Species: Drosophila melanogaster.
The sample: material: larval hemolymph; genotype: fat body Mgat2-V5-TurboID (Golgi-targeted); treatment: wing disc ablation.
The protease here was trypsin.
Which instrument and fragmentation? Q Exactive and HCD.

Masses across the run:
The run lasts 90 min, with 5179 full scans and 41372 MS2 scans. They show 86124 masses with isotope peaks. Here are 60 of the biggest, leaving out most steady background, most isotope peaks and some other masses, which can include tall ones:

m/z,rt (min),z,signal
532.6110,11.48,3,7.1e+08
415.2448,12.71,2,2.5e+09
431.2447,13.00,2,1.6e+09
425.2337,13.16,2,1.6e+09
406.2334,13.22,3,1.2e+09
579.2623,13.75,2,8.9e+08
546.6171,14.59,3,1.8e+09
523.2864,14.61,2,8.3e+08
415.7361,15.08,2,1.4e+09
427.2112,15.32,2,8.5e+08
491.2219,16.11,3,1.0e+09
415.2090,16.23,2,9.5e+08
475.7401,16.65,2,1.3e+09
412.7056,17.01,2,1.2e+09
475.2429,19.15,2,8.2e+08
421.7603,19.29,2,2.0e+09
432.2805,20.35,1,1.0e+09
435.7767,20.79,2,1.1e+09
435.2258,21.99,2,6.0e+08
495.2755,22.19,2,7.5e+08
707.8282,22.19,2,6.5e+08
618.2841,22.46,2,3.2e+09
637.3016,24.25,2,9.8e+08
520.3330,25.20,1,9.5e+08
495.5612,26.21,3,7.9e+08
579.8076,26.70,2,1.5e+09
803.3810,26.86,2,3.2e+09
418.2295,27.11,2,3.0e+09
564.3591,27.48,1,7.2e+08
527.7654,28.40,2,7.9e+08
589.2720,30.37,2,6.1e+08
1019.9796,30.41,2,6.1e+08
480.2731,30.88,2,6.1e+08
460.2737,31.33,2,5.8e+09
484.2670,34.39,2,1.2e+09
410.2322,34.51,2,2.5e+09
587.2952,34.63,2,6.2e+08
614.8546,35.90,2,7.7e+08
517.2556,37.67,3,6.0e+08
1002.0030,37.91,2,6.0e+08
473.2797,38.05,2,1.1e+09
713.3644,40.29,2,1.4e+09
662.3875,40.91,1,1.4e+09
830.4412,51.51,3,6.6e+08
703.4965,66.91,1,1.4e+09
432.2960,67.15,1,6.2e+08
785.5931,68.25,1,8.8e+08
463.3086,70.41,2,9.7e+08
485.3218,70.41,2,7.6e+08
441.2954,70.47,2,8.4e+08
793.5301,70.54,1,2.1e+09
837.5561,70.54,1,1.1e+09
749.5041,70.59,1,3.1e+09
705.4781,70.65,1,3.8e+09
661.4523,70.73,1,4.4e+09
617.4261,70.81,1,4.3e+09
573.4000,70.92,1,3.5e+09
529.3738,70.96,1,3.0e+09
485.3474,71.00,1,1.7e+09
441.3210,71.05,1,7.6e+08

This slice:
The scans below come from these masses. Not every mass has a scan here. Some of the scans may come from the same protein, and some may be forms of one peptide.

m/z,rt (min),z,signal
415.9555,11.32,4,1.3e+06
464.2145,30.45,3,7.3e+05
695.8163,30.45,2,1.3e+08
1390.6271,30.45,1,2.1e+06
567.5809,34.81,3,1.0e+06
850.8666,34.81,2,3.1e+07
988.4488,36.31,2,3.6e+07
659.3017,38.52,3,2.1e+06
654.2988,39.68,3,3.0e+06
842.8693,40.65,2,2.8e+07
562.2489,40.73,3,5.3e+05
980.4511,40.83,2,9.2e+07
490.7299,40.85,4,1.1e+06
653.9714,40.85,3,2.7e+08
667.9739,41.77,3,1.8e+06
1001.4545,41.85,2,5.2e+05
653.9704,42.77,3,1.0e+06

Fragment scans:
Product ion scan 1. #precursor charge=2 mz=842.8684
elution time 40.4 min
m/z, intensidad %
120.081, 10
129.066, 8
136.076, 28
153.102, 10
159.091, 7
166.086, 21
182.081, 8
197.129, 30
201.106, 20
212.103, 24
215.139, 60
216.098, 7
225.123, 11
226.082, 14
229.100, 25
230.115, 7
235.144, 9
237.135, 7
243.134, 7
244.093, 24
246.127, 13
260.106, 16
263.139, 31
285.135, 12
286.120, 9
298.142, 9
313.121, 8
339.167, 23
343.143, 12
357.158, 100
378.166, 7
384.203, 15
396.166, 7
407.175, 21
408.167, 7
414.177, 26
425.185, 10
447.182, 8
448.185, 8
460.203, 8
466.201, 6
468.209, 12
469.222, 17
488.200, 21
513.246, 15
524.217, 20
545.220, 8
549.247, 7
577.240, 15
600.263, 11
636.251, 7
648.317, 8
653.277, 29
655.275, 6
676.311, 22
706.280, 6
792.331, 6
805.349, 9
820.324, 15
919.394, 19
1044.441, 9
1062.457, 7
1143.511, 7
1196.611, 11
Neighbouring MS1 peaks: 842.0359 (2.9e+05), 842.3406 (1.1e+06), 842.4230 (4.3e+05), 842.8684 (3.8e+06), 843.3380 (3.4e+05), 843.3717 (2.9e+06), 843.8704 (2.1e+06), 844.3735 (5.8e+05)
Sequences that fit:
- EINEYEFHVPNMY: confident
Peaks accounted for:
- 120.081: F immonium
- 136.076: Y immonium
- 182.081: y1+
- 215.139: a2+
- 225.123: b2-H2O+
- 243.134: b2+
- 313.121: y2+
- 339.167: b3-H2O+
- 343.143: internal PNM
- 384.203: internal FHV
- 396.166: internal EFH-H2O
- 414.177: internal EFH
- 468.209: b4-H2O+
- 513.246: internal EFHV
- 524.217: y4+
- 577.240: internal YEFH
- 600.263: y9++
- 1044.441: b8-H2O+
- 1062.457: b8+
- 1143.511: b9-H2O+

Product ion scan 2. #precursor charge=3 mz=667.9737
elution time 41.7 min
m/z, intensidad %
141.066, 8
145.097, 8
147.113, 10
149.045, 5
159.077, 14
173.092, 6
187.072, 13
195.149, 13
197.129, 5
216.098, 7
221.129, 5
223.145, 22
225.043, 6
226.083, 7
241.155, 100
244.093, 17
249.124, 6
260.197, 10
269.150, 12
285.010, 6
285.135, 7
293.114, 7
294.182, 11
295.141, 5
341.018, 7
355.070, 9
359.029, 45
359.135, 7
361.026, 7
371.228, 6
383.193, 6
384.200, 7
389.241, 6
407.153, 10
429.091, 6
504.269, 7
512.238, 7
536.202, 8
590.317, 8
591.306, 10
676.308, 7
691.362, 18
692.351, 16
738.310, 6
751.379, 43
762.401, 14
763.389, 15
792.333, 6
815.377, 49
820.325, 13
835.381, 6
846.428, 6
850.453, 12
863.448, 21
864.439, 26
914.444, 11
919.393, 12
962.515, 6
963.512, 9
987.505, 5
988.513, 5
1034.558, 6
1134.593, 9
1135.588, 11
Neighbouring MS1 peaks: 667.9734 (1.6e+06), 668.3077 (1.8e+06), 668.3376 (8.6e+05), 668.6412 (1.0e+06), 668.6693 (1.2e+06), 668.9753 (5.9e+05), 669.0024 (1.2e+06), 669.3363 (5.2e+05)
Sequences that fit:
- [Delta:H(2)C(2)]-EINEYEFHVPNM[Oxidation]YFK: probable
Peaks accounted for:
- 147.113: y1+
- 241.155: a2+
- 269.150: b2+
- 294.182: y2+
- 383.193: b3+
- 512.238: b4+
- 536.202: internal NEYE
- 751.379: y6-CH4SO+
- 815.377: y6+
- 850.453: y7-CH4SO+
- 914.444: y7+
- 919.393: b14-H2O++
- 987.505: y8-CH4SO+
- 988.513: y8-CH4SO+ iso1

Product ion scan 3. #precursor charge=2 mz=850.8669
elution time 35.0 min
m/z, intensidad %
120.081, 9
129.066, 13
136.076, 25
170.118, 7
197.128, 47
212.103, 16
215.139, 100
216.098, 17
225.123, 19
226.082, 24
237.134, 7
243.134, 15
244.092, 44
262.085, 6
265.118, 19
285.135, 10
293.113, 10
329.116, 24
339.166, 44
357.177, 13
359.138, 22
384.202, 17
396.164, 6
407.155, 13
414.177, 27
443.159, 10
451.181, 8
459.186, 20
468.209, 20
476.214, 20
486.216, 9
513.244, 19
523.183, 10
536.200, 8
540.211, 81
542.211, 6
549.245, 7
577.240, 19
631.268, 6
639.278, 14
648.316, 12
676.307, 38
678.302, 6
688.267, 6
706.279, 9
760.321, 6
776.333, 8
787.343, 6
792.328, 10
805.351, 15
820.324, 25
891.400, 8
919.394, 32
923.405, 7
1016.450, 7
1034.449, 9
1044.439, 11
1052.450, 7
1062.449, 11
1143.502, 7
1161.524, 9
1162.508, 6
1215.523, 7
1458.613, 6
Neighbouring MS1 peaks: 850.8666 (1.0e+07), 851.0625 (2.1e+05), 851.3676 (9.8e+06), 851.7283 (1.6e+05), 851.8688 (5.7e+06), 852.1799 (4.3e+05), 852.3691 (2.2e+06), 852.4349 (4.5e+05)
Against scan 1, this peptide measures about 16.00 Da heavier. The peaks in common include scan 1's b2+ and b8+. Moved by the same mass: scan 1's y2+ to 329.116, y4+ to 540.211.
Sequences that fit:
- EINEYEFHVPNM[Oxidation]Y: confident
Peaks accounted for:
- 120.081: F immonium
- 136.076: Y immonium
- 197.128: internal VP
- 212.103: internal PN
- 215.139: a2+
- 216.098: internal NE-CO
- 225.123: b2-H2O+
- 226.082: internal NE-H2O
- 237.134: internal HV
- 243.134: b2+
- 244.092: internal NE
- 262.085: internal NM[Oxidation]
- 265.118: y2-CH4SO+
- 285.135: internal FH
- 293.113: internal EY
- 329.116: y2+
- 339.166: b3-H2O+
- 357.177: b3+
- 359.138: internal PNM[Oxidation]
- 384.202: internal FHV
- 396.164: internal EFH-H2O
- 407.155: internal NEY
- 414.177: internal EFH
- 443.159: y3+
- 468.209: b4-H2O+
- 476.214: y4-CH4SO+
- 486.216: b4+
- 513.244: internal EFHV
- 523.183: y4-NH3+
- 536.200: internal NEYE
- 540.211: y4+
- 577.240: internal YEFH
- 631.268: b5-H2O+
- 639.278: y5+
- 678.302: b11-NH3++
- 760.321: b12++
- 776.333: y6+
- 923.405: y7+
- 1034.449: y8-H2O+
- 1044.439: b8-H2O+
- 1052.450: y8+
- 1062.449: b8+
- 1143.502: b9-H2O+
- 1161.524: b9+
- 1215.523: y9+
- 1458.613: y11+

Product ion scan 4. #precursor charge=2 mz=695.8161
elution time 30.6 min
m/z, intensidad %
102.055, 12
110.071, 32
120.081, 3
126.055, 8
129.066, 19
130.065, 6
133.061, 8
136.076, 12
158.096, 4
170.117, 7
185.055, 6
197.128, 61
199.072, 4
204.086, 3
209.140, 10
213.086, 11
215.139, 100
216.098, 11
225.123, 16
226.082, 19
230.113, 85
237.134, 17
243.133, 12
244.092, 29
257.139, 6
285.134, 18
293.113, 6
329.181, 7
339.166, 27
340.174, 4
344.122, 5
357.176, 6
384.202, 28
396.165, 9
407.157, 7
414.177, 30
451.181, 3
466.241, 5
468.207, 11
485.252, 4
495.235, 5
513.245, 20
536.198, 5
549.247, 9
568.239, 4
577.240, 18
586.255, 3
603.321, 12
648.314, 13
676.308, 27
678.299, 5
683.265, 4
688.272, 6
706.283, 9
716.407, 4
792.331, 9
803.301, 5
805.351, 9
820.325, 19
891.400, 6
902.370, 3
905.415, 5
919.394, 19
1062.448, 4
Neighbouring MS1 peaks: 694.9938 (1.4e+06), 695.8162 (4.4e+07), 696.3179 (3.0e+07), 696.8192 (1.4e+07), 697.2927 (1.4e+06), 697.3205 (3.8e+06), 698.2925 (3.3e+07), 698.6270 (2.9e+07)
Against scan 1, this peptide measures about 294.10 Da lighter. The peaks in common include that scan's b2+ and b8+. Shifted by that mass: scan 1's y4+ to 230.113 (y2+ here).
Sequences that fit:
- EINEYEFHVPN: confident
Peaks accounted for:
- 102.055: a1+
- 110.071: H immonium
- 120.081: F immonium
- 133.061: y1+
- 136.076: Y immonium
- 213.086: y2-NH3+
- 215.139: a2+
- 225.123: b2-H2O+
- 230.113: y2+
- 243.133: b2+
- 329.181: y3+
- 339.166: b3-H2O+
- 357.176: b3+
- 384.202: internal FHV
- 396.165: internal EFH-H2O
- 407.157: internal NEY
- 414.177: internal EFH
- 466.241: y4+
- 468.207: b4-H2O+
- 513.245: internal EFHV
- 536.198: internal NEYE
- 577.240: internal YEFH
- 905.415: y7+
- 1062.448: b8+

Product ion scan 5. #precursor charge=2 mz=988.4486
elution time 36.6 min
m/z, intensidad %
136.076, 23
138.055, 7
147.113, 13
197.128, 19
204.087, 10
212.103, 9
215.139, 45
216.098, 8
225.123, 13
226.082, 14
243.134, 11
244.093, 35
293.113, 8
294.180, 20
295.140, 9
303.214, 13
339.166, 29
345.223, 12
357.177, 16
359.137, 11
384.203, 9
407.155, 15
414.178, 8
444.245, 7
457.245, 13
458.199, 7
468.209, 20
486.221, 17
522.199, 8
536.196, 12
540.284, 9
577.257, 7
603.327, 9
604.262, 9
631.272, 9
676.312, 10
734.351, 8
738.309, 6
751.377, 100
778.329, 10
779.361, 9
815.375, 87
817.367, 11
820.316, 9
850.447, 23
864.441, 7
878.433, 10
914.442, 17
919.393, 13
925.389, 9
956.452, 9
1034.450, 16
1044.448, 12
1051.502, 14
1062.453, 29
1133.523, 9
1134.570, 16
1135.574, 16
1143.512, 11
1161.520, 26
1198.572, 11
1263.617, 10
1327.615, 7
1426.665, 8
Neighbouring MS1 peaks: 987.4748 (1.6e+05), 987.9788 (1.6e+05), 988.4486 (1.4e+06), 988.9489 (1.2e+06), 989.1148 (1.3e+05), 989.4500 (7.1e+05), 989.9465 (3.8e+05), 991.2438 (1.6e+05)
Against scan 2, the neutral mass is about 26.02 Da lighter. Recurring here: scan 2's y1+, y2+, y6+ and y7+. Moved by the same mass: that scan's b2+ to 243.134, b3+ to 357.177, b4+ to 486.221.
Sequences that fit:
- EINEYEFHVPNM[Oxidation]YFK: confident
Peaks accounted for:
- 136.076: Y immonium
- 147.113: y1+
- 197.128: internal VP
- 212.103: internal PN
- 215.139: a2+
- 216.098: internal NE-CO
- 225.123: b2-H2O+
- 226.082: internal NE-H2O
- 243.134: b2+
- 244.093: internal NE
- 293.113: internal EY
- 294.180: y2+
- 339.166: b3-H2O+
- 357.177: b3+
- 359.137: internal PNM[Oxidation]
- 384.203: internal FHV
- 407.155: internal NEY
- 414.178: internal EFH
- 457.245: y3+
- 468.209: b4-H2O+
- 486.221: b4+
- 522.199: internal PNM[Oxidation]Y
- 536.196: internal NEYE
- 540.284: y4-CH4SO+
- 631.272: b5-H2O+
- 751.377: y6-CH4SO+
- 778.329: b6+
- 815.375: y6+
- 850.447: y7-CH4SO+
- 914.442: y7+
- 925.389: b7+
- 956.452: parent-CH4SO++
- 1034.450: a8+
- 1044.448: b8-H2O+
- 1051.502: y8+
- 1062.453: b8+
- 1133.523: a9+
- 1134.570: y9-CH4SO+
- 1135.574: y9-CH4SO+ iso1
- 1143.512: b9-H2O+
- 1161.520: b9+
- 1198.572: y9+
- 1263.617: y10-CH4SO+
- 1327.615: y10+

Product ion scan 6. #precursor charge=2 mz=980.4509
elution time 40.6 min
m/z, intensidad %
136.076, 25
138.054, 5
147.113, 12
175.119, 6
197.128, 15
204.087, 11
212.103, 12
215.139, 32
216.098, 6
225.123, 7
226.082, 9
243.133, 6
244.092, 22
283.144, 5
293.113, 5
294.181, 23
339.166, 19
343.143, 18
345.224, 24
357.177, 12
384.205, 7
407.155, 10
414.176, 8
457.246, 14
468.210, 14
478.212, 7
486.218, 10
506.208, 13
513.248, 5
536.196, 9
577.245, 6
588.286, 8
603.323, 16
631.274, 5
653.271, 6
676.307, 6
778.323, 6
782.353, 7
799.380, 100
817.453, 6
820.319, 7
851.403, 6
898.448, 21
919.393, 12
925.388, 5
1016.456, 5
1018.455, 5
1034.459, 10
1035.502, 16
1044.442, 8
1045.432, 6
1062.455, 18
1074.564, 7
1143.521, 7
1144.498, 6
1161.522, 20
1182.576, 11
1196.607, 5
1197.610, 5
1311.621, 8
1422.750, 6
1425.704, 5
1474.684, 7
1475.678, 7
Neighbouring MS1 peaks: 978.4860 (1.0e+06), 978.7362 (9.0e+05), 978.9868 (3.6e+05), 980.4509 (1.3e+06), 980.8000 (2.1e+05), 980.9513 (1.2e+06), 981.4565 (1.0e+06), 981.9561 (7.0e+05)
Against scan 5, this peptide measures about 16.00 Da lighter. The peaks in common include scan 5's b4+, b6+, b7+, b8+, b9+, y1+, y2+ and y3+. Shifted by that mass: that scan's y6+ to 799.380, y7+ to 898.448, y8+ to 1035.502, y9+ to 1182.576, y10+ to 1311.621.
Sequences that fit:
- EINEYEFHVPNMYFK: confident
Peaks accounted for:
- 136.076: Y immonium
- 147.113: y1+
- 197.128: internal VP
- 212.103: internal PN
- 215.139: a2+
- 216.098: internal NE-CO
- 225.123: b2-H2O+
- 226.082: internal NE-H2O
- 243.133: b2+
- 244.092: internal NE
- 293.113: internal EY
- 294.181: y2+
- 339.166: b3-H2O+
- 343.143: internal PNM
- 357.177: b3+
- 384.205: internal FHV
- 407.155: internal NEY
- 414.176: internal EFH
- 457.246: y3+
- 468.210: b4-H2O+
- 486.218: b4+
- 506.208: internal PNMY
- 513.248: internal EFHV
- 536.196: internal NEYE
- 588.286: y4+
- 631.274: b5-H2O+
- 653.271: internal PNMYF
- 778.323: b6+
- 782.353: y6-NH3+
- 799.380: y6+
- 898.448: y7+
- 925.388: b7+
- 1034.459: a8+
- 1035.502: y8+
- 1044.442: b8-H2O+
- 1045.432: b8-NH3+
- 1062.455: b8+
- 1143.521: b9-H2O+
- 1144.498: b9-NH3+
- 1161.522: b9+
- 1182.576: y9+
- 1311.621: y10+
- 1474.684: y11+
- 1475.678: y11+ iso1

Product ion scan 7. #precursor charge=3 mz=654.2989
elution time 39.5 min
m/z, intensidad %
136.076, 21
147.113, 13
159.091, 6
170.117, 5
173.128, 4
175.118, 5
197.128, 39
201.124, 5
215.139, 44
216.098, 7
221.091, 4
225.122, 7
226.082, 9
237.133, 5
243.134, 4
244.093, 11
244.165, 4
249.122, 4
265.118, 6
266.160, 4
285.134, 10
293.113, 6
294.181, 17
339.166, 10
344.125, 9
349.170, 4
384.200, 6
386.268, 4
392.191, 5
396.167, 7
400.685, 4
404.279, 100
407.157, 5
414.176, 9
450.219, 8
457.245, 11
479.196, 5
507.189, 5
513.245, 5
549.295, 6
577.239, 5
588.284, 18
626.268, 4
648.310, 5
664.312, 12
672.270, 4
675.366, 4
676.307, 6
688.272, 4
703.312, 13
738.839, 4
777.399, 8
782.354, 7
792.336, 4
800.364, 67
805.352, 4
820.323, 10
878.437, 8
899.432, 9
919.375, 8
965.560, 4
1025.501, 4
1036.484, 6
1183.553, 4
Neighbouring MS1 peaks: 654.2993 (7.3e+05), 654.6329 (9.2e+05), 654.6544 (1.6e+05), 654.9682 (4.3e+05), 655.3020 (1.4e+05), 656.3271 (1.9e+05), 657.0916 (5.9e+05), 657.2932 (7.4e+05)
Compared with scan 6, the neutral mass is about 0.99 Da heavier. Shared peaks include scan 6's b2+, y1+, y2+, y3+ and y4+. Moved by the same mass: that scan's y6+ to 800.364, y7+ to 899.432, y8+ to 1036.484, y9+ to 1183.553.
Sequences that fit:
- EINEYEFHVPN[Deamidated]MYFK: confident
Peaks accounted for:
- 136.076: Y immonium
- 147.113: y1+
- 215.139: a2+
- 225.122: b2-H2O+
- 243.134: b2+
- 294.181: y2+
- 339.166: b3-H2O+
- 344.125: internal PN[Deamidated]M
- 384.200: internal FHV
- 396.167: internal EFH-H2O
- 400.685: y6++
- 407.157: internal NEY
- 414.176: internal EFH
- 450.219: y7++
- 457.245: y3+
- 507.189: internal PN[Deamidated]MY
- 513.245: internal EFHV
- 577.239: internal YEFH
- 588.284: y4+
- 703.312: y5+
- 800.364: y6+
- 899.432: y7+
- 1036.484: y8+
- 1183.553: y9+

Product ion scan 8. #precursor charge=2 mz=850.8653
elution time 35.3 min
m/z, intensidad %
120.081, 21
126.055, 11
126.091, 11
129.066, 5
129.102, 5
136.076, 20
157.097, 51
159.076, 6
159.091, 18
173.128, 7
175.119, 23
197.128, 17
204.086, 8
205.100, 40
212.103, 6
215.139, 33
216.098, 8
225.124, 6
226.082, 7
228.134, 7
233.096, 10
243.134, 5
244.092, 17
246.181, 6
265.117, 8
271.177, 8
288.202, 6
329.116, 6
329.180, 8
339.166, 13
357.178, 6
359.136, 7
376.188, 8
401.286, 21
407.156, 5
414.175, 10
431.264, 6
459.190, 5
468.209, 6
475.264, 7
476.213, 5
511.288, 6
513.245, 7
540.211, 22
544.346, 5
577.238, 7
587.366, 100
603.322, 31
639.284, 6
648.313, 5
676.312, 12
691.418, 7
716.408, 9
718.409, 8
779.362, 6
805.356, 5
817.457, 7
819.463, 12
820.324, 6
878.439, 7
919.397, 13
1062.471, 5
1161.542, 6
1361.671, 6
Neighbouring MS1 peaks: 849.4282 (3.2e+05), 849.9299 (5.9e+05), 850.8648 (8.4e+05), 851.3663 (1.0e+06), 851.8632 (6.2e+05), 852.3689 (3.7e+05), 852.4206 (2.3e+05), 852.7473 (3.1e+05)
Same precursor as scan 3 and at about the same time. The peaks in common include scan 3's b2+, b3+, b8+, b9+, y2+, y4+ and y5+.
Sequences that fit:
- EINEYEFHVPNM[Oxidation]Y: possible
Peaks accounted for:
- 120.081: F immonium
- 136.076: Y immonium
- 215.139: a2+
- 225.124: b2-H2O+
- 243.134: b2+
- 265.117: y2-CH4SO+
- 329.116: y2+
- 329.180: a3+
- 339.166: b3-H2O+
- 357.178: b3+
- 359.136: internal PNM[Oxidation]
- 407.156: internal NEY
- 414.175: internal EFH
- 468.209: b4-H2O+
- 476.213: y4-CH4SO+
- 513.245: internal EFHV
- 540.211: y4+
- 577.238: internal YEFH
- 639.284: y5+
- 1062.471: b8+
- 1161.542: b9+

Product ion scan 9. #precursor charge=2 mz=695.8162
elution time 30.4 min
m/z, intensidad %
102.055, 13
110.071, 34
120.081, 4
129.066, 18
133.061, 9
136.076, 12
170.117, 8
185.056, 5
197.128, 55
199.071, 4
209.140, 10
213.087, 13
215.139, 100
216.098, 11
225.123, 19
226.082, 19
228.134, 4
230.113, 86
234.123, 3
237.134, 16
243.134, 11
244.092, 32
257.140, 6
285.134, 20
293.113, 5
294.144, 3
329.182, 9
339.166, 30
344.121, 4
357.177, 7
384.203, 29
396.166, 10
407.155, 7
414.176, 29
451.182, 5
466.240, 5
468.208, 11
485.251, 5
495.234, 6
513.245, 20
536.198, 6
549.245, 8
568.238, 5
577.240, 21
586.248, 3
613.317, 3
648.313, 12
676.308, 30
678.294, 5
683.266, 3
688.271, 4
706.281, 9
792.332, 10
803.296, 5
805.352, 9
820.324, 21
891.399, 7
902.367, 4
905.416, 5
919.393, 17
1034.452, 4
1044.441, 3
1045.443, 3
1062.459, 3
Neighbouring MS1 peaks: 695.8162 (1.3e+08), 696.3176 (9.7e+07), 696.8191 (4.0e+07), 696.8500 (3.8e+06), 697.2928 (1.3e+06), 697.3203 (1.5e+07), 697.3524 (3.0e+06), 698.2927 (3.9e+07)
The same precursor as scan 4 and at about the same time. Recurring here: scan 4's b2+, b3+, b8+, y1+, y2+, y3+, y4+ and y7+.
Sequences that fit:
- EINEYEFHVPN: confident
Peaks accounted for:
- 102.055: a1+
- 110.071: H immonium
- 120.081: F immonium
- 133.061: y1+
- 136.076: Y immonium
- 197.128: internal VP
- 209.140: internal HV-CO
- 213.087: y2-NH3+
- 215.139: a2+
- 216.098: internal NE-CO
- 225.123: b2-H2O+
- 226.082: internal NE-H2O
- 228.134: internal IN
- 230.113: y2+
- 237.134: internal HV
- 243.134: b2+
- 244.092: internal NE
- 257.140: internal FH-CO
- 285.134: internal FH
- 293.113: internal EY
- 329.182: y3+
- 339.166: b3-H2O+
- 357.177: b3+
- 384.203: internal FHV
- 396.166: internal EFH-H2O
- 407.155: internal NEY
- 414.176: internal EFH
- 466.240: y4+
- 468.208: b4-H2O+
- 513.245: internal EFHV
- 536.198: internal NEYE
- 577.240: internal YEFH
- 905.416: y7+
- 1034.452: y8+
- 1044.441: b8-H2O+
- 1045.443: b8-H2O+ iso1
- 1062.459: b8+

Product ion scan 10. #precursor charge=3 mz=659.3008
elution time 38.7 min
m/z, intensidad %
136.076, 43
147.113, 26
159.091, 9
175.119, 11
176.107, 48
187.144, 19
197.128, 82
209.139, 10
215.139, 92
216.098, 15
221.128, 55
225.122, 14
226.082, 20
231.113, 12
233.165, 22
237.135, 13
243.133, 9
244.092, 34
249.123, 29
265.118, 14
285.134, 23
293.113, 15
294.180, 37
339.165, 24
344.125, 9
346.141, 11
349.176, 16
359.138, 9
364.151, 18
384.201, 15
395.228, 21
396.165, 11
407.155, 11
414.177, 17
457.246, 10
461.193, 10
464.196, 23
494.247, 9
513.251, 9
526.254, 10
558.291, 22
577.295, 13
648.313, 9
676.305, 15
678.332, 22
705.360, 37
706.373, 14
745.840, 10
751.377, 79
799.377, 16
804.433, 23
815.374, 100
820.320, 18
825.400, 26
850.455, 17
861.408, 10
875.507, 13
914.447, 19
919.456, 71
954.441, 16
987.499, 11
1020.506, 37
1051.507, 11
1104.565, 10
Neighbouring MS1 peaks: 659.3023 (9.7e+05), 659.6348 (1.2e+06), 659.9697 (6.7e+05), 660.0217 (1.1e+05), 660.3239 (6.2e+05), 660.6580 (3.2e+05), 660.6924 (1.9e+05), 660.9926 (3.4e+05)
Same neutral mass as scan 5, at another charge, but 2 min later. Shared peaks include that scan's b2+, y1+, y2+, y3+, y6+, y7+ and y8+.
Sequences that fit:
- EINEYEFHVPNM[Oxidation]YFK: confident
Peaks accounted for:
- 136.076: Y immonium
- 147.113: y1+
- 215.139: a2+
- 225.122: b2-H2O+
- 243.133: b2+
- 294.180: y2+
- 339.165: b3-H2O+
- 359.138: internal PNM[Oxidation]
- 384.201: internal FHV
- 396.165: internal EFH-H2O
- 407.155: internal NEY
- 414.177: internal EFH
- 457.246: y3+
- 526.254: y8++
- 745.840: y11++
- 751.377: y6-CH4SO+
- 815.374: y6+
- 914.447: y7+
- 987.499: y8-CH4SO+
- 1051.507: y8+

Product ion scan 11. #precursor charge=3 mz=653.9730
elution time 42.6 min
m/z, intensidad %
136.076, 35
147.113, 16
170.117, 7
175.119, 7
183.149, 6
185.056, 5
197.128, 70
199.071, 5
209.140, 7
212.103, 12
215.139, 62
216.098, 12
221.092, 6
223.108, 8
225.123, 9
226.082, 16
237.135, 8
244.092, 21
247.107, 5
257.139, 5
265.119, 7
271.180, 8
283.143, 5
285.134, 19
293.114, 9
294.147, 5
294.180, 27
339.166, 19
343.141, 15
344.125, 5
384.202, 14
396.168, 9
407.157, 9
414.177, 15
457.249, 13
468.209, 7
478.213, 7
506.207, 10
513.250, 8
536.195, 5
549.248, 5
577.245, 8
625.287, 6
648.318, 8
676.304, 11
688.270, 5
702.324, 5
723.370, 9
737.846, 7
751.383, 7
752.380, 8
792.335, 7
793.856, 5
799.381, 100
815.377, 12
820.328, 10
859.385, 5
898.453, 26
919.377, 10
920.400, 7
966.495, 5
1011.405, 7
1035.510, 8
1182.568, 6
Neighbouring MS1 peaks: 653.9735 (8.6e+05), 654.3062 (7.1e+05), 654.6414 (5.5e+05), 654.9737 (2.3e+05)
Same neutral mass as scan 6, at another charge, but 2 min later. Shared peaks include that scan's y1+, y2+, y3+, y6+, y7+, y8+ and y9+.
Sequences that fit:
- EINEYEFHVPNMYFK: confident
Peaks accounted for:
- 136.076: Y immonium
- 147.113: y1+
- 197.128: internal VP
- 209.140: internal HV-CO
- 212.103: internal PN
- 215.139: a2+
- 216.098: internal NE-CO
- 225.123: b2-H2O+
- 226.082: internal NE-H2O
- 237.135: internal HV
- 244.092: internal NE
- 257.139: internal FH-CO
- 265.119: internal EY-CO
- 285.134: internal FH
- 293.114: internal EY
- 294.180: y2+
- 339.166: b3-H2O+
- 343.141: internal PNM
- 384.202: internal FHV
- 396.168: internal EFH-H2O
- 407.157: internal NEY
- 414.177: internal EFH
- 457.249: y3+
- 468.209: b4-H2O+
- 506.207: internal PNMY
- 536.195: internal NEYE
- 577.245: internal YEFH
- 702.324: y5+
- 737.846: y11++
- 793.856: y12-NH3++
- 799.381: y6+
- 859.385: y13++
- 898.453: y7+
- 1035.510: y8+
- 1182.568: y9+

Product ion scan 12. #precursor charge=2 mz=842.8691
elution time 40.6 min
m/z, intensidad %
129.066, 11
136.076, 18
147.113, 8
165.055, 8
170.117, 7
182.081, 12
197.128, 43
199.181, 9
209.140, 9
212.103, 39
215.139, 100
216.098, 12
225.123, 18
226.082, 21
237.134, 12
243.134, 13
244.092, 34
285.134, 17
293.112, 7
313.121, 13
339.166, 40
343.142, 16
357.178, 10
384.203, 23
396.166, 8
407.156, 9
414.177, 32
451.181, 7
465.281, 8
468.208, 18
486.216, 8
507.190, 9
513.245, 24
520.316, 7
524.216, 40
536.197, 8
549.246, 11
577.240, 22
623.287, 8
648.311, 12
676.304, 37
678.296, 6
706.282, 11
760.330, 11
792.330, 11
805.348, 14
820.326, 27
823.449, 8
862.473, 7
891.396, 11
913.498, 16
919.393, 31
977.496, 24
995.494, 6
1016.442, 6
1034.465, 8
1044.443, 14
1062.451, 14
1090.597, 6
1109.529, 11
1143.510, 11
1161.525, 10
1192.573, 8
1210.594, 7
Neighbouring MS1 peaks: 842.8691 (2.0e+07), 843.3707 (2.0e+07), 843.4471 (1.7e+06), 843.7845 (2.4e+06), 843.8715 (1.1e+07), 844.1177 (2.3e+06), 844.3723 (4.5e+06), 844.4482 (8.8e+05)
The same precursor as scan 1 and at about the same time. Recurring here: that scan's b2+, b8+, y1+, y2+ and y4+.
Sequences that fit:
- EINEYEFHVPNMY: confident
Peaks accounted for:
- 136.076: Y immonium
- 182.081: y1+
- 215.139: a2+
- 225.123: b2-H2O+
- 243.134: b2+
- 313.121: y2+
- 339.166: b3-H2O+
- 343.142: internal PNM
- 357.178: b3+
- 384.203: internal FHV
- 396.166: internal EFH-H2O
- 407.156: internal NEY
- 414.177: internal EFH
- 468.208: b4-H2O+
- 486.216: b4+
- 507.190: y4-NH3+
- 513.245: internal EFHV
- 524.216: y4+
- 536.197: internal NEYE
- 577.240: internal YEFH
- 623.287: y5+
- 678.296: b11-NH3++
- 1044.443: b8-H2O+
- 1062.451: b8+
- 1143.510: b9-H2O+
- 1161.525: b9+

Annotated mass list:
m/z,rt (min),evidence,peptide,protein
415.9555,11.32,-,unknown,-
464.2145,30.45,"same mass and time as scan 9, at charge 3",EINEYEFHVPN,Lsp1alpha
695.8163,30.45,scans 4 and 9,EINEYEFHVPN,Lsp1alpha
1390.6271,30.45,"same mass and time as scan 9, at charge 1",EINEYEFHVPN,Lsp1alpha
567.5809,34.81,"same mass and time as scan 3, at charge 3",EINEYEFHVPNM[Oxidation]Y,Lsp1alpha
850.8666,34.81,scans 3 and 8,EINEYEFHVPNM[Oxidation]Y,Lsp1alpha
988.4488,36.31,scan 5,EINEYEFHVPNM[Oxidation]YFK,Lsp1alpha
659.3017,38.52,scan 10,EINEYEFHVPNM[Oxidation]YFK,Lsp1alpha
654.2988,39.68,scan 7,EINEYEFHVPN[Deamidated]MYFK,Lsp1alpha
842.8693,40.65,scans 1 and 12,EINEYEFHVPNMY,Lsp1alpha
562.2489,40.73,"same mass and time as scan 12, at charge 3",EINEYEFHVPNMY,Lsp1alpha
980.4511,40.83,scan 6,EINEYEFHVPNMYFK,Lsp1alpha
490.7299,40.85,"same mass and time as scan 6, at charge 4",EINEYEFHVPNMYFK,Lsp1alpha
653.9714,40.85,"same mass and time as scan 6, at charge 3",EINEYEFHVPNMYFK,Lsp1alpha
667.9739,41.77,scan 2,[Delta:H(2)C(2)]-EINEYEFHVPNM[Oxidation]YFK,Lsp1alpha
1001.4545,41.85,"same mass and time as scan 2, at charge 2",[Delta:H(2)C(2)]-EINEYEFHVPNM[Oxidation]YFK,Lsp1alpha
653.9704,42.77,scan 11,EINEYEFHVPNMYFK,Lsp1alpha

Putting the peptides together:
- Scans 1, 2, 3, 4, 5, 6, 7, 9, 10, 11 and 12: 3 peptides of Larval serum protein 1 alpha chain (Lsp1alpha, P11995). These scans cover residues 762-776 of its 816 residues. Scan 8 may belong here too.